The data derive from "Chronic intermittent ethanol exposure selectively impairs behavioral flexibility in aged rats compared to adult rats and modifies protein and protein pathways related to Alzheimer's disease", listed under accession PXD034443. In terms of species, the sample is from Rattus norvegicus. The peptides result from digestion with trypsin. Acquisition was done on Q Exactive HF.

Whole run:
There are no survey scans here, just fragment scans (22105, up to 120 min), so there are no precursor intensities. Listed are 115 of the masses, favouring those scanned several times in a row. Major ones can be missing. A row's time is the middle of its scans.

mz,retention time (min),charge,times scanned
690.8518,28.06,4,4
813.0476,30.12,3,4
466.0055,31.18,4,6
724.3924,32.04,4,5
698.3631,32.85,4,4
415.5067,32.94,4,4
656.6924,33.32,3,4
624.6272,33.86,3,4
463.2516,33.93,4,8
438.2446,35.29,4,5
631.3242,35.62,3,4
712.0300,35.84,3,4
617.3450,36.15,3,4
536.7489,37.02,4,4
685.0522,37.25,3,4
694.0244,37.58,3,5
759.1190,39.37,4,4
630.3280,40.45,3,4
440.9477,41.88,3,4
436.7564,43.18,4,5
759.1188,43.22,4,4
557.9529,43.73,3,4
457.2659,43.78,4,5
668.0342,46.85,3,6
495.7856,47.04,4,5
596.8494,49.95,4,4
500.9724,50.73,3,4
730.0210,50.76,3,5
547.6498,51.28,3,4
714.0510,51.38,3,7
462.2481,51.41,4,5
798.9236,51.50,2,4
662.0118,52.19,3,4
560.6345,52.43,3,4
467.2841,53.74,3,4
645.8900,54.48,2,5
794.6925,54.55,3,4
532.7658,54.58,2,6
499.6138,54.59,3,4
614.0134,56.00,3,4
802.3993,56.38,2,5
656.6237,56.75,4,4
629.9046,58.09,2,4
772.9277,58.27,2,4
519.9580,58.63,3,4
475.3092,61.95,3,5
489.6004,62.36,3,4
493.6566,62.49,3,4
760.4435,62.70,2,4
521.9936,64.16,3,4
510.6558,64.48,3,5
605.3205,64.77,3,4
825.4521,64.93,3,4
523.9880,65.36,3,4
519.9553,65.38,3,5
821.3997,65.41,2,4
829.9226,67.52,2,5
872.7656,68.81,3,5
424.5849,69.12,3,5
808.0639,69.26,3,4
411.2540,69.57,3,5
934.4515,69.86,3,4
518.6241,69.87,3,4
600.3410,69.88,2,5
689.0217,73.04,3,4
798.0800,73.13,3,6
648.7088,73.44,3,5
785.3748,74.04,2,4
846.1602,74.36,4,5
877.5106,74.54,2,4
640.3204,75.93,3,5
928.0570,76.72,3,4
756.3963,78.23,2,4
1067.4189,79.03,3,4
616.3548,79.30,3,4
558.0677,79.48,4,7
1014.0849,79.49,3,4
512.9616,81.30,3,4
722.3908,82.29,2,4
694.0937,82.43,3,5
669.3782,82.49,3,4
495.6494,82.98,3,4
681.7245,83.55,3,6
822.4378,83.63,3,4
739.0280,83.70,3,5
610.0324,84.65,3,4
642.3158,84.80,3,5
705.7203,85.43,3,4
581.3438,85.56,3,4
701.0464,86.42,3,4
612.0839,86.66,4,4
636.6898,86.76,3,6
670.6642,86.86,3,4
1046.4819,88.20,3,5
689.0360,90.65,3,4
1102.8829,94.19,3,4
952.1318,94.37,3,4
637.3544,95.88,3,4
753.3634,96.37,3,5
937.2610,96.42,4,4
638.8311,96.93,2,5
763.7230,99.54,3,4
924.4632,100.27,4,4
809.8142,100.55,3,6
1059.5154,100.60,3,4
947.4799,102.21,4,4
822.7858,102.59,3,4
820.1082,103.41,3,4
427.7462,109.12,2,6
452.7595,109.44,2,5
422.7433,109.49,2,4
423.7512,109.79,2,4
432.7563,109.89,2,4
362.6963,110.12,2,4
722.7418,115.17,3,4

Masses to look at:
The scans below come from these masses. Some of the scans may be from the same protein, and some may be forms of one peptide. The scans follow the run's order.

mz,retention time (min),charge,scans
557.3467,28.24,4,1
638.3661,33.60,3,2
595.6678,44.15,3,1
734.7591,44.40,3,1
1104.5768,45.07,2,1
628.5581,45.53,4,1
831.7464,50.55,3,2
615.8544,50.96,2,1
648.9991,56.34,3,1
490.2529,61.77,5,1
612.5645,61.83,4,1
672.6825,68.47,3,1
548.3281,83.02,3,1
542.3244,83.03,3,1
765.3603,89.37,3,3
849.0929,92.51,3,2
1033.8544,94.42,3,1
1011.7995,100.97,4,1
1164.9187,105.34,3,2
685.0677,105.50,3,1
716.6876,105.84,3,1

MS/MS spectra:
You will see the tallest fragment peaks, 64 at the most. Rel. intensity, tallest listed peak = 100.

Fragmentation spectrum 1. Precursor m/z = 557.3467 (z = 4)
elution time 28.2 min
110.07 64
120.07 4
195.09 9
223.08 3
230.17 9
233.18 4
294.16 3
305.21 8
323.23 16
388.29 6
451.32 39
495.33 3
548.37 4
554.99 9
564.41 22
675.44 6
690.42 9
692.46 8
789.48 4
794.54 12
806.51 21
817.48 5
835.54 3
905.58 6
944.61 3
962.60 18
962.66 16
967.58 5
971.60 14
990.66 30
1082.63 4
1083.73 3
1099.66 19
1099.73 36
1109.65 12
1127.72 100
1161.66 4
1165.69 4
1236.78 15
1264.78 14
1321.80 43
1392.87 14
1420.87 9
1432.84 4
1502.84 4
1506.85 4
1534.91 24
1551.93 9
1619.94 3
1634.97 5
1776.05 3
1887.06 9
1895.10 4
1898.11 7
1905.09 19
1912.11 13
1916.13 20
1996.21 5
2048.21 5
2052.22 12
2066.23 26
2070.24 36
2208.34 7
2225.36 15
Peptide call: (tmtpro)-GK(tmtpro)PVHHGVNQLK(tmtpro)
Chance of being right: 99%
Source protein: Large ribosomal subunit protein eL15 (Rpl15, P61314)
Fragment ions: 451.32 -> y(1), 564.41 -> y(2), 692.46 -> y(3), 806.51 -> y(4), 905.58 -> y(5), 962.60 -> y(6), 1099.66 -> y(7), 1432.84 -> y(10), 794.54 -> b(2), 990.66 -> b(4), 1127.72 -> b(5), 1264.78 -> b(6), 1321.80 -> b(7), 1420.87 -> b(8), 1534.91 -> b(9), 554.99 -> b(10)³⁺, 1776.05 -> b(11), 675.44 -> y(3)-NH3, 789.48 -> y(4)-NH3, 1082.63 -> y(7)-NH3, 962.66 -> a(4), 1099.73 -> a(5), 1236.78 -> a(6), 1392.87 -> a(8), 195.09 -> internal HG, 294.16 -> internal HGV, 110.07 -> imm(H), 305.21 -> tag ion

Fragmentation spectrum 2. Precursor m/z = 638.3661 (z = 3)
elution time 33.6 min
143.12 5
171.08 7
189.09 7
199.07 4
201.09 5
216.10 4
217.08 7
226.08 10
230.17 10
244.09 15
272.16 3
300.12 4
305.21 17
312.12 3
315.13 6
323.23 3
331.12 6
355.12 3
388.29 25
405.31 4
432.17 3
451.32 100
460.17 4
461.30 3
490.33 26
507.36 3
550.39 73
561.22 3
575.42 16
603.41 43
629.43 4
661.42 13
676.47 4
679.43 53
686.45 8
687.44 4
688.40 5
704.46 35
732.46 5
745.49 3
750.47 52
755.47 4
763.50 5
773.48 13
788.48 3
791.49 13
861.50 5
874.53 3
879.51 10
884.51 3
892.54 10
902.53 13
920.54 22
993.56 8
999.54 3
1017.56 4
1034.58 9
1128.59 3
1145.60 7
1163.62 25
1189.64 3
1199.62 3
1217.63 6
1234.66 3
Peptide call: K(tmtpro)GITSENEAEVK(tmtpro)
Chance of being right: 85%
Other possibilities: (tmtpro)-KGITSENEAEVK(tmtpro) (15%)
Source protein: Wolframin ER transmembrane glycoprotein (Wfs1, E9PT53)
Fragment ions, taking the likeliest candidate: 451.32 -> y(1), 550.39 -> y(2), 679.43 -> y(3), 750.47 -> y(4), 879.51 -> y(5), 993.56 -> y(6), 490.33 -> b(2), 603.41 -> b(3), 704.46 -> b(4), 791.49 -> b(5), 920.54 -> b(6), 1034.58 -> b(7), 1163.62 -> b(8), 1234.66 -> b(9), 661.42 -> y(3)-H2O, 732.46 -> y(4)-H2O, 861.50 -> y(5)-H2O, 686.45 -> b(4)-H2O, 687.44 -> b(4)-NH3, 773.48 -> b(5)-H2O, 902.53 -> b(6)-H2O, 1017.56 -> b(7)-NH3, 1145.60 -> b(8)-H2O, 1217.63 -> b(9)-NH3, 405.31 -> a(1), 575.42 -> a(3), 676.47 -> a(4), 763.50 -> a(5), 892.54 -> a(6), 171.08 -> internal TS-H2O, 189.09 -> internal TS, 199.07 -> internal SE-H2O, 201.09 -> internal EA, 216.10 -> internal EN-CO, 217.08 -> internal SE, 226.08 -> internal EN-H2O, 244.09 -> internal EN, 272.16 -> internal GIT, 315.13 -> internal NEA, 331.12 -> internal SEN, 432.17 -> internal TSEN, 460.17 -> internal SENE, 305.21 -> tag ion

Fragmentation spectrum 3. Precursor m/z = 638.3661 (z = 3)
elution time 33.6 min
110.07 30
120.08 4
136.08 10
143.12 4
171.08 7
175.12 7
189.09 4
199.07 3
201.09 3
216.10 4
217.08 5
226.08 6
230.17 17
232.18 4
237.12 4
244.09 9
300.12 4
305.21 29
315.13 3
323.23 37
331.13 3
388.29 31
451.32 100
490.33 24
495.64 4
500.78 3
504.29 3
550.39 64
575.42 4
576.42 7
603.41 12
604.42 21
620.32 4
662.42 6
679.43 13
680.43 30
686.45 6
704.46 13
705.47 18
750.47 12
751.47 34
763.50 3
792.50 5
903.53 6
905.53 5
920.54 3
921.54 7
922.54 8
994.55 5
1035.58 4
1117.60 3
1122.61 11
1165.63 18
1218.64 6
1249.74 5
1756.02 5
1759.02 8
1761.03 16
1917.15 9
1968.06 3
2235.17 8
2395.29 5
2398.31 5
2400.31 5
The same precursor as scan 2 and at about the same time. The peaks in common include that scan's b(2), b(3), b(4), b(6), y(1), y(2), y(3) and y(4).
Peptide call: K(tmtpro)GITSENEAEVK(tmtpro)
Chance of being right: 95%
Source protein: Wolframin ER transmembrane glycoprotein (Wfs1, E9PT53)
Fragment ions: 451.32 -> y(1), 550.39 -> y(2), 679.43 -> y(3), 750.47 -> y(4), 1122.61 -> y(7), 490.33 -> b(2), 603.41 -> b(3), 704.46 -> b(4), 920.54 -> b(6), 686.45 -> b(4)-H2O, 575.42 -> a(3), 315.13 -> internal NEA, 331.13 -> internal SEN, 305.21 -> tag ion

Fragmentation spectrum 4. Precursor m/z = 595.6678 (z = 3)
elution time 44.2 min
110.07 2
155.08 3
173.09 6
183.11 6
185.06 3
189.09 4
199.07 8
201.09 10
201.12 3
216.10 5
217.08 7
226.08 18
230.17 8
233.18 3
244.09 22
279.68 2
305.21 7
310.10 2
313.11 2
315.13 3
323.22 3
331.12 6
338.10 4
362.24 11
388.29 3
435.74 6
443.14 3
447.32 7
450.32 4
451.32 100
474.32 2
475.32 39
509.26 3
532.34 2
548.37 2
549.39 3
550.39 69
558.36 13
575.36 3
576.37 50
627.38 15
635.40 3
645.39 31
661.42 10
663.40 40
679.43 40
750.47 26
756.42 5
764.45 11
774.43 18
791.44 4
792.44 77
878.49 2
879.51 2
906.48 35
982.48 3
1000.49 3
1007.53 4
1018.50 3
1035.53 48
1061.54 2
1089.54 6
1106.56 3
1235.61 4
Relative to scan 2, the neutral mass is about 128.09 Da lighter. The peaks in common include scan 2's y(1), y(2), y(3), y(4) and y(5). Shifted by that mass: scan 2's b(2) to 362.24 (b(1) here), b(3) to 475.32 (b(2) here), b(4) to 576.37 (b(3) here), b(5) to 663.40 (b(4) here), b(6) to 792.44 (b(5) here).
Peptide call: (tmtpro)-GITSENEAEVK(tmtpro)
Chance of being right: 99%
Source protein: Wolframin ER transmembrane glycoprotein (Wfs1, E9PT53)
Fragment ions: 451.32 -> y(1), 550.39 -> y(2), 679.43 -> y(3), 750.47 -> y(4), 879.51 -> y(5), 362.24 -> b(1), 475.32 -> b(2), 576.37 -> b(3), 663.40 -> b(4), 792.44 -> b(5), 906.48 -> b(6), 1035.53 -> b(7), 1106.56 -> b(8), 1235.61 -> b(9), 661.42 -> y(3)-H2O, 558.36 -> b(3)-H2O, 645.39 -> b(4)-H2O, 774.43 -> b(5)-H2O, 1018.50 -> b(7)-NH3, 1089.54 -> b(8)-NH3, 447.32 -> a(2), 548.37 -> a(3), 635.40 -> a(4), 764.45 -> a(5), 878.49 -> a(6), 1007.53 -> a(7), 173.09 -> internal EA-CO, 189.09 -> internal TS, 199.07 -> internal SE-H2O, 201.09 -> internal EA, 216.10 -> internal EN-CO, 217.08 -> internal SE, 226.08 -> internal EN-H2O, 244.09 -> internal EN, 313.11 -> internal SEN-H2O, 315.13 -> internal NEA, 331.12 -> internal SEN, 305.21 -> tag ion

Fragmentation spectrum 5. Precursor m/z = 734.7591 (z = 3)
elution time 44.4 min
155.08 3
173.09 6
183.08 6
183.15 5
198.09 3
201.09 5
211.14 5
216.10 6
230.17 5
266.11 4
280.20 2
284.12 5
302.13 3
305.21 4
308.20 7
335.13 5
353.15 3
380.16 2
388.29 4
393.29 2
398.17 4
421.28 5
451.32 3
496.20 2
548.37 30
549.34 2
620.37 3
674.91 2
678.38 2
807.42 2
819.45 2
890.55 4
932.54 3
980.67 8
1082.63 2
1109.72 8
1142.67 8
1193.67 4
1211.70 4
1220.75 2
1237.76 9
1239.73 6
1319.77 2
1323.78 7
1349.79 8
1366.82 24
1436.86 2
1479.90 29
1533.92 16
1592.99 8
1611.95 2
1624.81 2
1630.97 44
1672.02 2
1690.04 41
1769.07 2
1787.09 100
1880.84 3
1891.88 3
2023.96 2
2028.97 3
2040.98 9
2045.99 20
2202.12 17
Peptide call: EATNPPIIQEEK(tmtpro)PK(tmtpro)
Chance of being right: 99%
Source protein: Protein disulfide-isomerase A3 (Pdia3, P11598)
Fragment ions: 451.32 -> y(1), 548.37 -> y(2), 980.67 -> y(3), 1109.72 -> y(4), 1366.82 -> y(6), 1479.90 -> y(7), 1592.99 -> y(8), 1690.04 -> y(9), 1787.09 -> y(10), 201.09 -> b(2), 302.13 -> b(3), 1220.75 -> y(5)-H2O, 1349.79 -> y(6)-NH3, 674.91 -> y(6)-H2O²⁺, 1672.02 -> y(9)-H2O, 1769.07 -> y(10)-H2O, 183.08 -> b(2)-H2O, 284.12 -> b(3)-H2O, 398.17 -> b(4)-H2O, 496.20 -> b(5)-NH3, 173.09 -> a(2), 183.15 -> internal PI-CO, 198.09 -> internal TN-H2O, 211.14 -> internal PI, 216.10 -> internal TN, 308.20 -> internal PPI, 421.28 -> internal PPII, 549.34 -> internal PPIIQ, 678.38 -> internal PPIIQE, 819.45 -> internal QEEK(tmtpro), 305.21 -> tag ion

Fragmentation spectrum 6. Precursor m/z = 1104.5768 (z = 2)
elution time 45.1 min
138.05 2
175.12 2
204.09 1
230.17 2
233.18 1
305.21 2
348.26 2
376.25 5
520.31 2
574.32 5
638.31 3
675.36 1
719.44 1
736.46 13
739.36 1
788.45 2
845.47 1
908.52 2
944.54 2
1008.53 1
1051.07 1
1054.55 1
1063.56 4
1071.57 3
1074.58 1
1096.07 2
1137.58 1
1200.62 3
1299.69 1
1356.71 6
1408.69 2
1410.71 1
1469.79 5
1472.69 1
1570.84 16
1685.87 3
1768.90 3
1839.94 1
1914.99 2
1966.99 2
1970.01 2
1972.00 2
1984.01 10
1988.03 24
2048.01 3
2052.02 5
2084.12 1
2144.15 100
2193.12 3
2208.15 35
Peptide call: (tmtpro)-AM(ox)DTLGVEYGDK(tmtpro)ER
Chance of being right: 99%
Source protein: Guanine nucleotide-binding protein G(o) subunit alpha (Gnao1, P59215)
Fragment ions: 175.12 -> y(1), 736.46 -> y(3), 908.52 -> y(5), 1071.57 -> y(6), 1200.62 -> y(7), 1299.69 -> y(8), 1356.71 -> y(9), 1469.79 -> y(10), 1570.84 -> y(11), 1685.87 -> y(12), 376.25 -> b(1), 638.31 -> b(3), 739.36 -> b(4), 1008.53 -> b(7), 1137.58 -> b(8), 1472.69 -> b(11), 719.44 -> y(3)-NH3, 1054.55 -> y(6)-NH3, 1768.90 -> y(13)-CH4SO, 574.32 -> b(3)-CH4SO, 675.36 -> b(4)-CH4SO, 788.45 -> b(5)-CH4SO, 845.47 -> b(6)-CH4SO, 944.54 -> b(7)-CH4SO, 1408.69 -> b(11)-CH4SO, 348.26 -> a(1), 1096.07 -> precursor-NH3²⁺, 2208.15 -> precursor, 305.21 -> tag ion

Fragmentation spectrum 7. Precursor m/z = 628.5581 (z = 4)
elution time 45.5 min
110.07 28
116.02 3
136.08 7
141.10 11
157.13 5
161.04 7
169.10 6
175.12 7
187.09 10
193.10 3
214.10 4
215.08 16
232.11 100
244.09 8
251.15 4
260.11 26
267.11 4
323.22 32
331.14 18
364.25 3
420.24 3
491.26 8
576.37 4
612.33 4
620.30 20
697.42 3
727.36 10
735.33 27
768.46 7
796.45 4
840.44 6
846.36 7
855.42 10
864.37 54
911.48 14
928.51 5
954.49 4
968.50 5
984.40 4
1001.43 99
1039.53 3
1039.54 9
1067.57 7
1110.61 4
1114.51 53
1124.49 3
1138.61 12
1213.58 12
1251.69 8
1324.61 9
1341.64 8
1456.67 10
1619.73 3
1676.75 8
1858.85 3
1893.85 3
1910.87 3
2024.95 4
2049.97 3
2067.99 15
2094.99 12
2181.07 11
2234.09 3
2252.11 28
Peptide call: (tmtpro)-C(cam)VALSGYDQVLHEDETTNR
Chance of being right: 99%
Source protein: Guanine nucleotide-binding protein G(o) subunit alpha (Gnao1, P59215)
Fragment ions: 175.12 -> y(1), 491.26 -> y(4), 620.30 -> y(5), 735.33 -> y(6), 864.37 -> y(7), 1001.43 -> y(8), 1114.51 -> y(9), 1213.58 -> y(10), 1341.64 -> y(11), 1456.67 -> y(12), 1619.73 -> y(13), 1676.75 -> y(14), 846.36 -> y(7)-H2O, 984.40 -> y(8)-NH3, 1324.61 -> y(11)-NH3, 1858.85 -> y(16)-H2O, 244.09 -> internal DQ, 251.15 -> internal LH, 267.11 -> internal HE, 110.07 -> imm(H), 136.08 -> imm(Y)

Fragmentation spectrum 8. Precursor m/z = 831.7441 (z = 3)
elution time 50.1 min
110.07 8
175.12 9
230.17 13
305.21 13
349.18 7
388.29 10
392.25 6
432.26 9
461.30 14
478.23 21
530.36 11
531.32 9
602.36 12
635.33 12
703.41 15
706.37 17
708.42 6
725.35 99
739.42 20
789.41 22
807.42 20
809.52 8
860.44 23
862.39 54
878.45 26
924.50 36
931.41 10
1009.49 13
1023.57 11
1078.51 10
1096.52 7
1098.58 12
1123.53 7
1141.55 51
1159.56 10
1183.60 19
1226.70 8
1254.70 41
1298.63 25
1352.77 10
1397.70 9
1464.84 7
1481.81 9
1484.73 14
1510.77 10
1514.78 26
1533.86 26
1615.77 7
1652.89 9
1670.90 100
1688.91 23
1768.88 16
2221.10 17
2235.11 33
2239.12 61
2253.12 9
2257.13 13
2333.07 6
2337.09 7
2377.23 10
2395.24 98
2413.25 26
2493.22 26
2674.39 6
Peptide call: (tmtpro)-DSQATAMSVDC(cam)VGQHAVLSGR
Chance of being right: 98%
Source protein: WD repeat domain 59 (Wdr59, A0A8I6G9F8)
Fragment ions: 175.12 -> y(1), 432.26 -> y(4), 531.32 -> y(5), 602.36 -> y(6), 739.42 -> y(7), 924.50 -> y(9), 1023.57 -> y(10), 1183.60 -> y(11), 1298.63 -> y(12), 1397.70 -> y(13), 1484.73 -> y(14), 1615.77 -> y(15), 635.33 -> b(3), 706.37 -> b(4), 807.42 -> b(5), 878.45 -> b(6), 1009.49 -> b(7), 1096.52 -> b(8), 789.41 -> b(5)-H2O, 860.44 -> b(6)-H2O, 1078.51 -> b(8)-H2O, 392.25 -> a(1), 2493.22 -> precursor, 110.07 -> imm(H), 305.21 -> tag ion

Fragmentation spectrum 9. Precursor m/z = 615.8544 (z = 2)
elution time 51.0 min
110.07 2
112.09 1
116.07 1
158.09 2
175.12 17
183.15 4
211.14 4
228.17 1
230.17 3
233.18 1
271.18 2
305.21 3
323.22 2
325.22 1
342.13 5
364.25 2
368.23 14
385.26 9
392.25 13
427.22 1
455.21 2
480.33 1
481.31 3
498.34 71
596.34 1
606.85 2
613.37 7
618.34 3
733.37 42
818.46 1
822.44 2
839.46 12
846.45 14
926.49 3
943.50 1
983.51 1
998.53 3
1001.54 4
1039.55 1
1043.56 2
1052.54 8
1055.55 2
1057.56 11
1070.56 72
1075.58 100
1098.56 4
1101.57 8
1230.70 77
Peptide call: (tmtpro)-SPEDLPLR
Chance of being right: 99%
Source protein: Wolframin ER transmembrane glycoprotein (Wfs1, E9PT53)
Fragment ions: 175.12 -> y(1), 385.26 -> y(3), 498.34 -> y(4), 613.37 -> y(5), 839.46 -> y(7), 392.25 -> b(1), 618.34 -> b(3), 733.37 -> b(4), 846.45 -> b(5), 943.50 -> b(6), 158.09 -> y(1)-NH3, 271.18 -> y(2)-NH3, 368.23 -> y(3)-NH3, 480.33 -> y(4)-H2O, 481.31 -> y(4)-NH3, 596.34 -> y(5)-NH3, 822.44 -> y(7)-NH3, 364.25 -> a(1), 818.46 -> a(5), 606.85 -> precursor-H2O²⁺, 1230.70 -> precursor, 342.13 -> internal PED, 455.21 -> internal PEDL, 112.09 -> imm(R-NH3), 305.21 -> tag ion

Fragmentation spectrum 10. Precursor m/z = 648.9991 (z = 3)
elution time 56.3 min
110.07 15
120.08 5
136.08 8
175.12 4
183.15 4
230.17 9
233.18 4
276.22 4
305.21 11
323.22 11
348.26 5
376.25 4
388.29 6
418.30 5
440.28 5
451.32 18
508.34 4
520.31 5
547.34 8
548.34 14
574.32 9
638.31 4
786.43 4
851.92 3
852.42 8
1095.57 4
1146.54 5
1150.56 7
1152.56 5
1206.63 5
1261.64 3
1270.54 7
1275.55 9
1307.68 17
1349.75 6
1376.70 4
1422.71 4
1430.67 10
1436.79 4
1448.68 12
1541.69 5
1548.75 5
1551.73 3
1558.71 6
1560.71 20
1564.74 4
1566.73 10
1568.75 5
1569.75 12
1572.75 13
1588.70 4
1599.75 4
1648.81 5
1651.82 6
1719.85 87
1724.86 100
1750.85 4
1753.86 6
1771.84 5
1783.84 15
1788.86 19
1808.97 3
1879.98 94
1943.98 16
Peptide call: (tmtpro)-AM(ox)DTLGVEYGDK(tmtpro) plus a sodium ion in place of a proton (+21.982 Da), site not determined
Chance of being right: 30%
Source protein: Guanine nucleotide-binding protein G(o) subunit alpha (Gnao1, P59215), if the peptide is right
Fragment ions: 451.32 -> y(1), 786.43 -> y(4), 1206.63 -> y(8), 1307.68 -> y(9), 1422.71 -> y(10), 1569.75 -> y(11), 376.25 -> b(1), 638.31 -> b(3), 1551.73 -> y(11)-H2O, 574.32 -> b(3)-CH4SO, 1095.57 -> b(8)-CH4SO, 1430.67 -> b(11)-CH4SO, 348.26 -> a(1), 136.08 -> imm(Y), 305.21 -> tag ion

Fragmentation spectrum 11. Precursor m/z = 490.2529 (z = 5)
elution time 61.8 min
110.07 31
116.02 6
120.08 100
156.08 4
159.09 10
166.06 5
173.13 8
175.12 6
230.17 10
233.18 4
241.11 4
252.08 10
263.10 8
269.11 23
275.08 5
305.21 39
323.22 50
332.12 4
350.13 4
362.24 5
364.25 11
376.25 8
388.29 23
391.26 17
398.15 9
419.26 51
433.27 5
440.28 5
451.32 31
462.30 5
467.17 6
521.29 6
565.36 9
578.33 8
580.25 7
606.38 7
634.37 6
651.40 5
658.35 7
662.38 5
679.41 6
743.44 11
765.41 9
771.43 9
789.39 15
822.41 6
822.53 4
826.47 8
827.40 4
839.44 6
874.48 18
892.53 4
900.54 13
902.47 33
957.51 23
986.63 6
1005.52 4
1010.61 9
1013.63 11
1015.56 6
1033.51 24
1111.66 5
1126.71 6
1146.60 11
Peptide call: (tmtpro)-MHESLMLFDSIC(cam)NNK(tmtpro)
Chance of being right: 99%
Source protein: Guanine nucleotide-binding protein G(o) subunit alpha (Gnao1, P59215)
Fragment ions: 451.32 -> y(1), 565.36 -> y(2), 679.41 -> y(3), 839.44 -> y(4), 789.39 -> b(4), 902.47 -> b(5), 1033.51 -> b(6), 1146.60 -> b(7), 662.38 -> y(3)-NH3, 822.41 -> y(4)-NH3, 874.48 -> a(5), 1005.52 -> a(6), 332.12 -> internal FDS-H2O, 350.13 -> internal FDS, 110.07 -> imm(H), 120.08 -> imm(F), 305.21 -> tag ion

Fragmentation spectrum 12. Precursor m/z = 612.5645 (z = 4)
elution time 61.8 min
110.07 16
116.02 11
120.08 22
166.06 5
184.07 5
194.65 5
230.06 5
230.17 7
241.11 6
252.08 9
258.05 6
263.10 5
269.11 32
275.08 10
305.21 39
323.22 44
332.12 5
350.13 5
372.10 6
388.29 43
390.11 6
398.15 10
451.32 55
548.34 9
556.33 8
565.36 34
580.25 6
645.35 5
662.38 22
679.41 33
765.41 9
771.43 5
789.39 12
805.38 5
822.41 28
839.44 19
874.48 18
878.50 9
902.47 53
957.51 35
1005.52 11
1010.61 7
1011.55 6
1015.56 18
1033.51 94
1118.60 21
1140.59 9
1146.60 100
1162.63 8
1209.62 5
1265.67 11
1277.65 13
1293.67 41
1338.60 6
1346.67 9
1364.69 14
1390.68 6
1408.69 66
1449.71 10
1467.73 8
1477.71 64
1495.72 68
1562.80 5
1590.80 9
The same neutral mass as scan 11, in a different charge state and at about the same time. Shared peaks include that scan's b(4), b(5), b(6), b(7), y(1), y(2), y(3) and y(4).
Peptide call: (tmtpro)-MHESLMLFDSIC(cam)NNK(tmtpro)
Chance of being right: 99%
Source protein: Guanine nucleotide-binding protein G(o) subunit alpha (Gnao1, P59215)
Fragment ions: 451.32 -> y(1), 565.36 -> y(2), 679.41 -> y(3), 839.44 -> y(4), 789.39 -> b(4), 902.47 -> b(5), 1033.51 -> b(6), 1146.60 -> b(7), 1293.67 -> b(8), 1408.69 -> b(9), 1495.72 -> b(10), 548.34 -> y(2)-NH3, 662.38 -> y(3)-NH3, 822.41 -> y(4)-NH3, 1390.68 -> b(9)-H2O, 1477.71 -> b(10)-H2O, 1590.80 -> b(11)-H2O, 874.48 -> a(5), 1005.52 -> a(6), 1118.60 -> a(7), 1265.67 -> a(8), 1467.73 -> a(10), 263.10 -> internal FD, 275.08 -> internal C(cam)N, 332.12 -> internal FDS-H2O, 350.13 -> internal FDS, 110.07 -> imm(H), 120.08 -> imm(F), 305.21 -> tag ion

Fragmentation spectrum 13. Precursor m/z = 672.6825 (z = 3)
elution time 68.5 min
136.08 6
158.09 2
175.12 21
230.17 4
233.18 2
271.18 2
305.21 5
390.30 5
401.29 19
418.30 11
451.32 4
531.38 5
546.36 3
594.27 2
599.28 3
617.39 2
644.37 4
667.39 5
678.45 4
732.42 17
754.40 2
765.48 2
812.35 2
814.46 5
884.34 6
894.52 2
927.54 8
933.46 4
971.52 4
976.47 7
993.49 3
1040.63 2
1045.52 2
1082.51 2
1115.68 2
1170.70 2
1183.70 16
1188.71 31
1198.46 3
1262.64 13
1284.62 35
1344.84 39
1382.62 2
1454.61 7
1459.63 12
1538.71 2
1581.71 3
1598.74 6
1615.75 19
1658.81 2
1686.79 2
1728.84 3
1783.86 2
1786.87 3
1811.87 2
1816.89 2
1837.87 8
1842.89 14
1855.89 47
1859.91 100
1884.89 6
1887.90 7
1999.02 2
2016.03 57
Peptide call: (tmtpro)-IGAADYQPTEQDILR and a sodium ion in place of a proton (+21.982 Da), position not fixed by the fragments
Chance of being right: 90%
Source protein: Guanine nucleotide-binding protein G(o) subunit alpha (Gnao1, P59215)
Fragment ions: 175.12 -> y(1), 401.29 -> y(3), 644.37 -> y(5), 971.52 -> y(8), 1262.64 -> y(10), 1598.74 -> y(14), 418.30 -> b(1), 546.36 -> b(3), 617.39 -> b(4), 754.40 -> b(5), 1045.52 -> b(7), 1615.75 -> b(12), 1728.84 -> b(13), 158.09 -> y(1)-NH3, 271.18 -> y(2)-NH3, 1382.62 -> y(11)-NH3, 1581.71 -> y(14)-NH3, 390.30 -> a(1), 2016.03 -> precursor, 136.08 -> imm(Y), 305.21 -> tag ion

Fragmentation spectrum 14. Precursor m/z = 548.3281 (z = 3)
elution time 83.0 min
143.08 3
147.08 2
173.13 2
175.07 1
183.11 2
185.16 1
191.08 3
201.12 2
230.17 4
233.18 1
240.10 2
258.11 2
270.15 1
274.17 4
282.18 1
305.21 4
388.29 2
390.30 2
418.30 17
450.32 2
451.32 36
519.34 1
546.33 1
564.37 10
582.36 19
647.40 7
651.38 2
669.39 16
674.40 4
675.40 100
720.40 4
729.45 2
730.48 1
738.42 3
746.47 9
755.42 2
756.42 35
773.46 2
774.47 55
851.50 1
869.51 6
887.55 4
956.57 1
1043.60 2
Peptide call: (tmtpro)-LEQVLSSMK(tmtpro)
Chance of being right: 99%
Source protein: Isocitrate dehydrogenase [NAD] subunit beta, mitochondrial (Idh3B, Q68FX0)
Fragment ions: 451.32 -> y(1), 582.36 -> y(2), 669.39 -> y(3), 756.42 -> y(4), 869.51 -> y(5), 418.30 -> b(1), 675.40 -> b(3), 774.47 -> b(4), 887.55 -> b(5), 651.38 -> y(3)-H2O, 738.42 -> y(4)-H2O, 851.50 -> y(5)-H2O, 956.57 -> b(6)-H2O, 1043.60 -> b(7)-H2O, 390.30 -> a(1), 519.34 -> a(2), 647.40 -> a(3), 746.47 -> a(4), 147.08 -> internal SS-CO, 173.13 -> internal LS-CO, 175.07 -> internal SS, 183.11 -> internal LS-H2O, 201.12 -> internal LS, 240.10 -> internal EQ-H2O, 258.11 -> internal EQ, 305.21 -> tag ion

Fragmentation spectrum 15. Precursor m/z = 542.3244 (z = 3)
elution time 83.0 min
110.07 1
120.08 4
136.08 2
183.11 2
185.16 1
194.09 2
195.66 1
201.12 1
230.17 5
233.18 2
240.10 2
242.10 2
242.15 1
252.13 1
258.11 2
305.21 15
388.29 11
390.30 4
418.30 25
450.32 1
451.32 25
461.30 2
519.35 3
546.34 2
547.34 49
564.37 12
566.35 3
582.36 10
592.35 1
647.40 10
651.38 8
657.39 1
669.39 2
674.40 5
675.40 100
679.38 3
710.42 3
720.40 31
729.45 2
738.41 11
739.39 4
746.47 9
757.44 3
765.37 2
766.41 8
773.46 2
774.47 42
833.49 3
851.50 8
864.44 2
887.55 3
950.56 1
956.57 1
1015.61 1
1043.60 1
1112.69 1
Relative to scan 14, this peptide measures about 18.01 Da lighter. Recurring here: that scan's b(1), b(3), b(4), b(5), y(1), y(2) and y(3). Moved by the same mass: scan 14's y(4) to 738.41, y(5) to 851.50.
Peptide call: (tmtpro)-LEQVLS(-h2o)SMK(tmtpro)
Chance of being right: 70%
Other possibilities: (tmtpro)-LEQVLSS(-h2o)MK(tmtpro) (20%)
Source protein: Isocitrate dehydrogenase [NAD] subunit beta, mitochondrial (Idh3B, Q68FX0)
Fragment ions, taking the likeliest candidate: 451.32 -> y(1), 582.36 -> y(2), 669.39 -> y(3), 738.41 -> y(4), 851.50 -> y(5), 950.56 -> y(6), 418.30 -> b(1), 547.34 -> b(2), 675.40 -> b(3), 774.47 -> b(4), 887.55 -> b(5), 956.57 -> b(6), 1043.60 -> b(7), 651.38 -> y(3)-H2O, 720.40 -> y(4)-H2O, 833.49 -> y(5)-H2O, 657.39 -> b(3)-H2O, 757.44 -> b(4)-NH3, 390.30 -> a(1), 519.35 -> a(2), 647.40 -> a(3), 746.47 -> a(4), 1015.61 -> a(7), 183.11 -> internal LS(-h2o), 240.10 -> internal EQ-H2O, 258.11 -> internal EQ, 305.21 -> tag ion

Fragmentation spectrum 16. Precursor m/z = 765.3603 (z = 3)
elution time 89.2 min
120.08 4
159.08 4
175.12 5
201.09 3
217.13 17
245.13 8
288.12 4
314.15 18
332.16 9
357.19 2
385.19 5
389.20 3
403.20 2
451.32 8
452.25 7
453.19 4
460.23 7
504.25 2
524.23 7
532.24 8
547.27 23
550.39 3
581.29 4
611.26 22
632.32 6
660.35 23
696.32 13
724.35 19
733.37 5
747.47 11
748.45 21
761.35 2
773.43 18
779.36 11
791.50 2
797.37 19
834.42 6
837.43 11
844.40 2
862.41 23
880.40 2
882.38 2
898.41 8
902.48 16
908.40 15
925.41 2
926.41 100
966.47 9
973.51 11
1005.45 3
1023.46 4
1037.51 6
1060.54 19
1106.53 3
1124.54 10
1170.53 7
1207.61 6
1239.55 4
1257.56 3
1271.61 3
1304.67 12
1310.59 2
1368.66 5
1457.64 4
Peptide call: (tmtpro)-M(ox)EDTEPFSAELLSAMM(ox)R
Chance of being right: 55%
Other possibilities: (tmtpro)-M(ox)EDTEPFSAELLSAM(ox)MR (40%)
Source protein: Guanine nucleotide-binding protein G(o) subunit alpha (Gnao1, P59215)
Fragment ions, taking the likeliest candidate: 175.12 -> y(1), 453.19 -> y(3), 524.23 -> y(4), 611.26 -> y(5), 724.35 -> y(6), 837.43 -> y(7), 966.47 -> y(8), 1037.51 -> y(9), 1124.54 -> y(10), 1271.61 -> y(11), 1368.66 -> y(12), 452.25 -> b(1), 581.29 -> b(2), 696.32 -> b(3), 797.37 -> b(4), 926.41 -> b(5), 1023.46 -> b(6), 1170.53 -> b(7), 1257.56 -> b(8), 1457.64 -> b(10), 389.20 -> y(3)-CH4SO, 460.23 -> y(4)-CH4SO, 547.27 -> y(5)-CH4SO, 660.35 -> y(6)-CH4SO, 773.43 -> y(7)-CH4SO, 902.48 -> y(8)-CH4SO, 973.51 -> y(9)-CH4SO, 1060.54 -> y(10)-CH4SO, 1106.53 -> y(10)-H2O, 1207.61 -> y(11)-CH4SO, 1304.67 -> y(12)-CH4SO, 632.32 -> b(3)-CH4SO, 733.37 -> b(4)-CH4SO, 779.36 -> b(4)-H2O, 862.41 -> b(5)-CH4SO, 908.40 -> b(5)-H2O, 1005.45 -> b(6)-H2O, 1239.55 -> b(8)-H2O, 1310.59 -> b(9)-H2O, 898.41 -> a(5), 159.08 -> internal SA, 201.09 -> internal AE, 217.13 -> internal PF-CO, 245.13 -> internal PF, 288.12 -> internal SAE, 314.15 -> internal PFS-H2O, 332.16 -> internal PFS, 403.20 -> internal PFSA, 532.24 -> internal PFSAE, 120.08 -> imm(F)

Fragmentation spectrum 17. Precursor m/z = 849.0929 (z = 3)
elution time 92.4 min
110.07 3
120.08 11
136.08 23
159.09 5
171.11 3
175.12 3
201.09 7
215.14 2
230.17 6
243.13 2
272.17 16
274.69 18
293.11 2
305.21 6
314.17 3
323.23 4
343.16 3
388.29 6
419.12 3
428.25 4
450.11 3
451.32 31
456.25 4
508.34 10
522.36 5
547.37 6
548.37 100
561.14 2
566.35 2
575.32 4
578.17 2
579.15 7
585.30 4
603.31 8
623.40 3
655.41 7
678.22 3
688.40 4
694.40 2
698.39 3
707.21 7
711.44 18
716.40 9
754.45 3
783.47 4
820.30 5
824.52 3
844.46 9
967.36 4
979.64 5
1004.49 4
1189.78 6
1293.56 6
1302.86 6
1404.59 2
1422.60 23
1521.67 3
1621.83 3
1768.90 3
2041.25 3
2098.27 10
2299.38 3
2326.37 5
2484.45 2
Peptide call: LGDGLFLQC(cam)C(cam)EEVAELYPK(tmtpro)
Chance of being right: 99%
Source protein: Isocitrate dehydrogenase [NAD] subunit beta, mitochondrial (Idh3B, Q68FX0)
Fragment ions: 451.32 -> y(1), 548.37 -> y(2), 274.69 -> y(2)²⁺, 711.44 -> y(3), 824.52 -> y(4), 171.11 -> b(2), 343.16 -> b(4), 456.25 -> b(5), 603.31 -> b(6), 716.40 -> b(7), 844.46 -> b(8), 1004.49 -> b(9), 1293.56 -> b(11), 1422.60 -> b(12), 1521.67 -> b(13), 694.40 -> y(3)-NH3, 585.30 -> b(6)-H2O, 698.39 -> b(7)-H2O, 1404.59 -> b(12)-H2O, 428.25 -> a(5), 575.32 -> a(6), 688.40 -> a(7), 201.09 -> internal AE, 215.14 -> internal EL-CO, 243.13 -> internal EL, 419.12 -> internal C(cam)EE, 450.11 -> internal C(cam)C(cam)E, 578.17 -> internal QC(cam)C(cam)E, 579.15 -> internal C(cam)C(cam)EE, 120.08 -> imm(F), 136.08 -> imm(Y), 305.21 -> tag ion

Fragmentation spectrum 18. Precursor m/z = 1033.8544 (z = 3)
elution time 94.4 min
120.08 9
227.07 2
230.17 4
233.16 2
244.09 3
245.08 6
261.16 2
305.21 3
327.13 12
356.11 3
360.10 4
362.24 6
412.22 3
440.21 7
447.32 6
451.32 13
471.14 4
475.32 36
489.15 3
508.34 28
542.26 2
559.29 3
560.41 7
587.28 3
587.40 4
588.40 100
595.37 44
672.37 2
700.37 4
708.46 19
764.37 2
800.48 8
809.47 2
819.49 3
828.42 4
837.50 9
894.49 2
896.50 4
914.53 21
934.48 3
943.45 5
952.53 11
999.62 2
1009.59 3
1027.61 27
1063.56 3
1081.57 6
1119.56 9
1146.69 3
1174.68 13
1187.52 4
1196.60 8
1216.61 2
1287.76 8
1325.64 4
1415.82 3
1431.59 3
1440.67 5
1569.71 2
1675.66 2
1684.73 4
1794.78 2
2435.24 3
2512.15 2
Peptide call: (tmtpro)-GIIPN(deam)NLFLQDEDEDEDELSGK(tmtpro)
Chance of being right: 95%
Source protein: Wolframin ER transmembrane glycoprotein (Wfs1, E9PT53)
Fragment ions: 451.32 -> y(1), 508.34 -> y(2), 595.37 -> y(3), 708.46 -> y(4), 837.50 -> y(5), 952.53 -> y(6), 1081.57 -> y(7), 1196.60 -> y(8), 1325.64 -> y(9), 1440.67 -> y(10), 1569.71 -> y(11), 1684.73 -> y(12), 2512.15 -> y(19), 362.24 -> b(1), 475.32 -> b(2), 588.40 -> b(3), 800.48 -> b(5), 914.53 -> b(6), 1027.61 -> b(7), 1174.68 -> b(8), 1287.76 -> b(9), 1415.82 -> b(10), 819.49 -> y(5)-H2O, 1063.56 -> y(7)-H2O, 1794.78 -> y(13)-H2O, 447.32 -> a(2), 560.41 -> a(3), 999.62 -> a(7), 1146.69 -> a(8), 227.07 -> internal DE-H2O, 233.16 -> internal LF-CO, 244.09 -> internal QD, 245.08 -> internal DE, 261.16 -> internal LF, 327.13 -> internal PN(deam)N, 360.10 -> internal DED, 440.21 -> internal IPN(deam)N, 489.15 -> internal DEDE, 587.28 -> internal PN(deam)NLF, 700.37 -> internal PN(deam)NLFL, 120.08 -> imm(F), 305.21 -> tag ion

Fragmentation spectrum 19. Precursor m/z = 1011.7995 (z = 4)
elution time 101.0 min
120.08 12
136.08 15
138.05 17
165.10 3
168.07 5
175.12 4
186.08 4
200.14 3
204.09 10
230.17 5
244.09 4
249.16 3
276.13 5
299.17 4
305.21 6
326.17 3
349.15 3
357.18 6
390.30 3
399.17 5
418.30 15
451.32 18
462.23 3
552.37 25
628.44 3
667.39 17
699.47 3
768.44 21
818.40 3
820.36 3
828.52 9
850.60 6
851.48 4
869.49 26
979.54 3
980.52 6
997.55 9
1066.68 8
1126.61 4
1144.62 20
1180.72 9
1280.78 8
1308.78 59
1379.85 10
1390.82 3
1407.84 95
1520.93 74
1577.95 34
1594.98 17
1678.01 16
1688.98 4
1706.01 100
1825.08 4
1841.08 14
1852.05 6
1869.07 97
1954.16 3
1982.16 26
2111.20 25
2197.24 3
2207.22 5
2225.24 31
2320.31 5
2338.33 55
Peptide call: (tmtpro)-LK(tmtpro)SENQVLGQYIENLMSASSVFQTTDTK(tmtpro)
Chance of being right: 99%
Source protein: Short coiled-coil protein (Scoc, Q5RJZ6)
Fragment ions: 451.32 -> y(1), 552.37 -> y(2), 667.39 -> y(3), 768.44 -> y(4), 869.49 -> y(5), 997.55 -> y(6), 1144.62 -> y(7), 418.30 -> b(1), 850.60 -> b(2), 1066.68 -> b(4), 1180.72 -> b(5), 1308.78 -> b(6), 1407.84 -> b(7), 1520.93 -> b(8), 1577.95 -> b(9), 1706.01 -> b(10), 1869.07 -> b(11), 1982.16 -> b(12), 2111.20 -> b(13), 2225.24 -> b(14), 2338.33 -> b(15), 851.48 -> y(5)-H2O, 979.54 -> y(6)-H2O, 980.52 -> y(6)-NH3, 1126.61 -> y(7)-H2O, 1390.82 -> b(7)-NH3, 1688.98 -> b(10)-NH3, 1852.05 -> b(11)-NH3, 2207.22 -> b(14)-H2O, 2320.31 -> b(15)-H2O, 390.30 -> a(1), 1280.78 -> a(6), 1379.85 -> a(7), 1678.01 -> a(10), 1841.08 -> a(11), 1954.16 -> a(12), 2197.24 -> a(14), 244.09 -> internal EN, 276.13 -> internal FQ, 299.17 -> internal LGQ, 349.15 -> internal GQY, 357.18 -> internal IEN, 462.23 -> internal LGQY, 120.08 -> imm(F), 136.08 -> imm(Y), 305.21 -> tag ion

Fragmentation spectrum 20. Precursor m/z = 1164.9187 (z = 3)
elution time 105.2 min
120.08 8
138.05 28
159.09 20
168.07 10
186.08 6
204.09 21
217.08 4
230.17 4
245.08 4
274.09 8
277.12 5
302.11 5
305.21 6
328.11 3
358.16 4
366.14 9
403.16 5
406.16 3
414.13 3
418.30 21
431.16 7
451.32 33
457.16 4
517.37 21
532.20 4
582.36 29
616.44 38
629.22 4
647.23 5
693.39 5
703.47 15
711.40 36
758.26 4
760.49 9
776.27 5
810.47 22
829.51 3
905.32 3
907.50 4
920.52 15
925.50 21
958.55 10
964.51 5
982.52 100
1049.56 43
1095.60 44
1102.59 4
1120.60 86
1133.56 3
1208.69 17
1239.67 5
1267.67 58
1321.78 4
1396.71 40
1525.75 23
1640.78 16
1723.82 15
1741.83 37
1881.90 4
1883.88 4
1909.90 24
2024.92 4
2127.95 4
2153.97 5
Peptide call: (tmtpro)-IVVSGC(cam)EAFEEDTWDELLIGDVEMK(tmtpro)
Chance of being right: 99%
Source protein: Mitochondrial amidoxime reducing component 2 (Mtarc2, O88994)
Fragment ions: 451.32 -> y(1), 582.36 -> y(2), 711.40 -> y(3), 810.47 -> y(4), 925.50 -> y(5), 982.52 -> y(6), 1095.60 -> y(7), 1208.69 -> y(8), 1321.78 -> y(9), 418.30 -> b(1), 517.37 -> b(2), 616.44 -> b(3), 703.47 -> b(4), 760.49 -> b(5), 920.52 -> b(6), 1049.56 -> b(7), 1120.60 -> b(8), 1267.67 -> b(9), 1396.71 -> b(10), 1525.75 -> b(11), 1640.78 -> b(12), 1741.83 -> b(13), 693.39 -> y(3)-H2O, 964.51 -> y(6)-H2O, 1102.59 -> b(8)-H2O, 1723.82 -> b(13)-H2O, 1909.90 -> b(14)-H2O, 2024.92 -> b(15)-H2O, 2153.97 -> b(16)-H2O, 1239.67 -> a(9), 217.08 -> internal DT, 245.08 -> internal ED, 277.12 -> internal FE, 302.11 -> internal WD, 358.16 -> internal DEL, 403.16 -> internal DTW, 406.16 -> internal FEE, 431.16 -> internal WDE, 532.20 -> internal EDTW, 120.08 -> imm(F), 159.09 -> imm(W), 305.21 -> tag ion

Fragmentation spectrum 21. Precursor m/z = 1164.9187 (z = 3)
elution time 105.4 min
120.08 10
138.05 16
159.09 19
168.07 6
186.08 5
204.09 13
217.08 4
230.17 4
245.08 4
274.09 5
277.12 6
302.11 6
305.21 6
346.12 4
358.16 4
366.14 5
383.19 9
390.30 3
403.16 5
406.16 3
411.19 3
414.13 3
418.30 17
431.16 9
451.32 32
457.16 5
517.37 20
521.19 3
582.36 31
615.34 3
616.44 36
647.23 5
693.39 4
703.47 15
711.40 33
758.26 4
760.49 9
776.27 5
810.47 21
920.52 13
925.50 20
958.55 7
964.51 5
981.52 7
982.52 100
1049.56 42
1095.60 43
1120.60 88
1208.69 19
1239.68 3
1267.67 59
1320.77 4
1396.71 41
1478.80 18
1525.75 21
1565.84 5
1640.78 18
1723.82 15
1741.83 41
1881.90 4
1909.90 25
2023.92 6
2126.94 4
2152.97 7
Same precursor as scan 20 and at about the same time. The peaks in common include that scan's y(1), y(2), y(3), y(4), y(5), y(6), y(7) and y(8).
Peptide call: (tmtpro)-IVVSGC(cam)EAFEEDTWDELLIGDVEMK(tmtpro)
Chance of being right: 99%
Source protein: Mitochondrial amidoxime reducing component 2 (Mtarc2, O88994)
Fragment ions: 451.32 -> y(1), 582.36 -> y(2), 711.40 -> y(3), 810.47 -> y(4), 925.50 -> y(5), 982.52 -> y(6), 1095.60 -> y(7), 1208.69 -> y(8), 1565.84 -> y(11), 418.30 -> b(1), 517.37 -> b(2), 616.44 -> b(3), 703.47 -> b(4), 760.49 -> b(5), 920.52 -> b(6), 1049.56 -> b(7), 1120.60 -> b(8), 1267.67 -> b(9), 1396.71 -> b(10), 1525.75 -> b(11), 1640.78 -> b(12), 1741.83 -> b(13), 693.39 -> y(3)-H2O, 964.51 -> y(6)-H2O, 1723.82 -> b(13)-H2O, 1909.90 -> b(14)-H2O, 390.30 -> a(1), 1239.68 -> a(9), 217.08 -> internal DT, 245.08 -> internal ED, 277.12 -> internal FE, 302.11 -> internal WD, 346.12 -> internal EDT, 358.16 -> internal DEL, 403.16 -> internal DTW, 406.16 -> internal FEE, 431.16 -> internal WDE, 521.19 -> internal FEED, 120.08 -> imm(F), 159.09 -> imm(W), 305.21 -> tag ion

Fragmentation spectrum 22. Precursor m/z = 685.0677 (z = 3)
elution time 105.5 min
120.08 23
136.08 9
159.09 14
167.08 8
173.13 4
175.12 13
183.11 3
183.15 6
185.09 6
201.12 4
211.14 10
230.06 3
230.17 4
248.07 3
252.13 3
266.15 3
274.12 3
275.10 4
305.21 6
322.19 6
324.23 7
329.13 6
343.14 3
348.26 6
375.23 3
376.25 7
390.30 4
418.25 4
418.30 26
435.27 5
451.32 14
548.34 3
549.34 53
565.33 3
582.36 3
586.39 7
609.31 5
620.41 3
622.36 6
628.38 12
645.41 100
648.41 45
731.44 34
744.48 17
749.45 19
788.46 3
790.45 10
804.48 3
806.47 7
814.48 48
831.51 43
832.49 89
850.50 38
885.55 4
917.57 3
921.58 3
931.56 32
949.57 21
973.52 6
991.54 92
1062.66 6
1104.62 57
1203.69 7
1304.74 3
Peptide call: (tmtpro)-IMVTTVIC(cam)SVPLLFR
Chance of being right: 99%
Source protein: Wolframin ER transmembrane glycoprotein (Wfs1, E9PT53)
Fragment ions: 175.12 -> y(1), 322.19 -> y(2), 435.27 -> y(3), 645.41 -> y(5), 744.48 -> y(6), 831.51 -> y(7), 991.54 -> y(8), 1104.62 -> y(9), 1203.69 -> y(10), 1304.74 -> y(11), 418.30 -> b(1), 549.34 -> b(2), 648.41 -> b(3), 749.45 -> b(4), 850.50 -> b(5), 949.57 -> b(6), 1062.66 -> b(7), 418.25 -> y(3)-NH3, 628.38 -> y(5)-NH3, 814.48 -> y(7)-NH3, 973.52 -> y(8)-H2O, 731.44 -> b(4)-H2O, 832.49 -> b(5)-H2O, 931.56 -> b(6)-H2O, 390.30 -> a(1), 620.41 -> a(3), 921.58 -> a(6), 173.13 -> internal VT-CO, 183.11 -> internal VT-H2O, 183.15 -> internal PL-CO, 201.12 -> internal VT, 211.14 -> internal PL, 230.06 -> internal C(cam)S-H2O, 248.07 -> internal C(cam)S, 274.12 -> internal IC(cam), 324.23 -> internal PLL, 120.08 -> imm(F), 305.21 -> tag ion

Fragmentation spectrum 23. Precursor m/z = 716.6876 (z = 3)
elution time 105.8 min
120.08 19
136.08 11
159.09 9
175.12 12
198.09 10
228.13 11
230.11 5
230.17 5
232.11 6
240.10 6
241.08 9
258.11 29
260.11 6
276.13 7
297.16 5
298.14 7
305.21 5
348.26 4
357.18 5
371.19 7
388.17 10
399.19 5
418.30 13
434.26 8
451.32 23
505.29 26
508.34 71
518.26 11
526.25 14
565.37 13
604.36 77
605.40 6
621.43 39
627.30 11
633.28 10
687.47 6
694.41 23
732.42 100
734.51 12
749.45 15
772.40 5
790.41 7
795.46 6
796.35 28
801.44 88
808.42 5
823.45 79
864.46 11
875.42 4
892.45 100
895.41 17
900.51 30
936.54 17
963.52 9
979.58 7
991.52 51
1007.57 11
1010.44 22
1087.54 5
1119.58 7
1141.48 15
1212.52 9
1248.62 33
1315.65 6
Peptide call: (tmtpro)-LFEELAMDVYDEVDR
Chance of being right: 99%
Source protein: ARF GTPase-activating protein GIT1 (Git1, Q9Z272) (or a close relative)
Fragment ions: 175.12 -> y(1), 518.26 -> y(4), 633.28 -> y(5), 796.35 -> y(6), 895.41 -> y(7), 1010.44 -> y(8), 1141.48 -> y(9), 1212.52 -> y(10), 418.30 -> b(1), 565.37 -> b(2), 694.41 -> b(3), 823.45 -> b(4), 936.54 -> b(5), 1007.57 -> b(6), 795.46 -> a(4), 979.58 -> a(6), 120.08 -> imm(F), 136.08 -> imm(Y), 305.21 -> tag ion

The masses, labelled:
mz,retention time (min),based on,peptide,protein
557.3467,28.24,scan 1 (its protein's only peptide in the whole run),(tmtpro)-GK(tmtpro)PVHHGVNQLK(tmtpro),Rpl15 (rests on one peptide)
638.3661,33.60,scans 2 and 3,K(tmtpro)GITSENEAEVK(tmtpro),Wfs1
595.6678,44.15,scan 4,(tmtpro)-GITSENEAEVK(tmtpro),Wfs1
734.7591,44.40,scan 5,EATNPPIIQEEK(tmtpro)PK(tmtpro),Pdia3
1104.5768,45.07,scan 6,(tmtpro)-AM(ox)DTLGVEYGDK(tmtpro)ER,Gnao1
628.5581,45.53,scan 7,(tmtpro)-C(cam)VALSGYDQVLHEDETTNR,Gnao1
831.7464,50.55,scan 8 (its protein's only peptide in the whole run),(tmtpro)-DSQATAMSVDC(cam)VGQHAVLSGR,Wdr59 (rests on one peptide)
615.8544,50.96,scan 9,(tmtpro)-SPEDLPLR,Wfs1
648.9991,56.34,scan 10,"(tmtpro)-AM(ox)DTLGVEYGDK(tmtpro), carrying a sodium ion in place of a proton (+21.982 Da) at an undetermined site (only a guess)","Gnao1, if the peptide is right"
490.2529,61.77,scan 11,(tmtpro)-MHESLMLFDSIC(cam)NNK(tmtpro),Gnao1
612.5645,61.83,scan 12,(tmtpro)-MHESLMLFDSIC(cam)NNK(tmtpro),Gnao1
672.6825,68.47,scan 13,(tmtpro)-IGAADYQPTEQDILR with a sodium ion in place of a proton (+21.982 Da) (unlocalised),Gnao1
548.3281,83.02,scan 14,(tmtpro)-LEQVLSSMK(tmtpro),Idh3B
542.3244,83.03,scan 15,(tmtpro)-LEQVLS(-h2o)SMK(tmtpro) (site uncertain),Idh3B
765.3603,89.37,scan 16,(tmtpro)-M(ox)EDTEPFSAELLSAMM(ox)R (site uncertain),Gnao1
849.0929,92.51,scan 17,LGDGLFLQC(cam)C(cam)EEVAELYPK(tmtpro),Idh3B
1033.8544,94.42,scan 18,(tmtpro)-GIIPN(deam)NLFLQDEDEDEDELSGK(tmtpro),Wfs1
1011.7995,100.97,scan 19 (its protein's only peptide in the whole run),(tmtpro)-LK(tmtpro)SENQVLGQYIENLMSASSVFQTTDTK(tmtpro),Scoc (rests on one peptide)
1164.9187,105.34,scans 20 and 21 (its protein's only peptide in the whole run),(tmtpro)-IVVSGC(cam)EAFEEDTWDELLIGDVEMK(tmtpro),Mtarc2 (rests on one peptide)
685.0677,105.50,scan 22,(tmtpro)-IMVTTVIC(cam)SVPLLFR,Wfs1
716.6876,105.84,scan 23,(tmtpro)-LFEELAMDVYDEVDR,Git1 (or a close relative)

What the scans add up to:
- Scans 2, 3, 4, 9, 18 and 22: 5 peptides of Wolframin ER transmembrane glycoprotein (Wfs1, E9PT53). These scans cover residues 207-218, 311-340 and 652-666 of its 943 residues.
- Scans 6, 7, 11, 12, 13 and 16: 5 peptides of Guanine nucleotide-binding protein G(o) subunit alpha (Gnao1, P59215). These scans cover residues 87-100, 114-130, 163-177 and 225-258 of its 354 residues. Scan 10 may belong here too.
- Scans 14, 15 and 17: 2 peptides of Isocitrate dehydrogenase [NAD] subunit beta, mitochondrial (Idh3B, Q68FX0). These scans cover residues 97-105 and 224-242 of its 385 residues.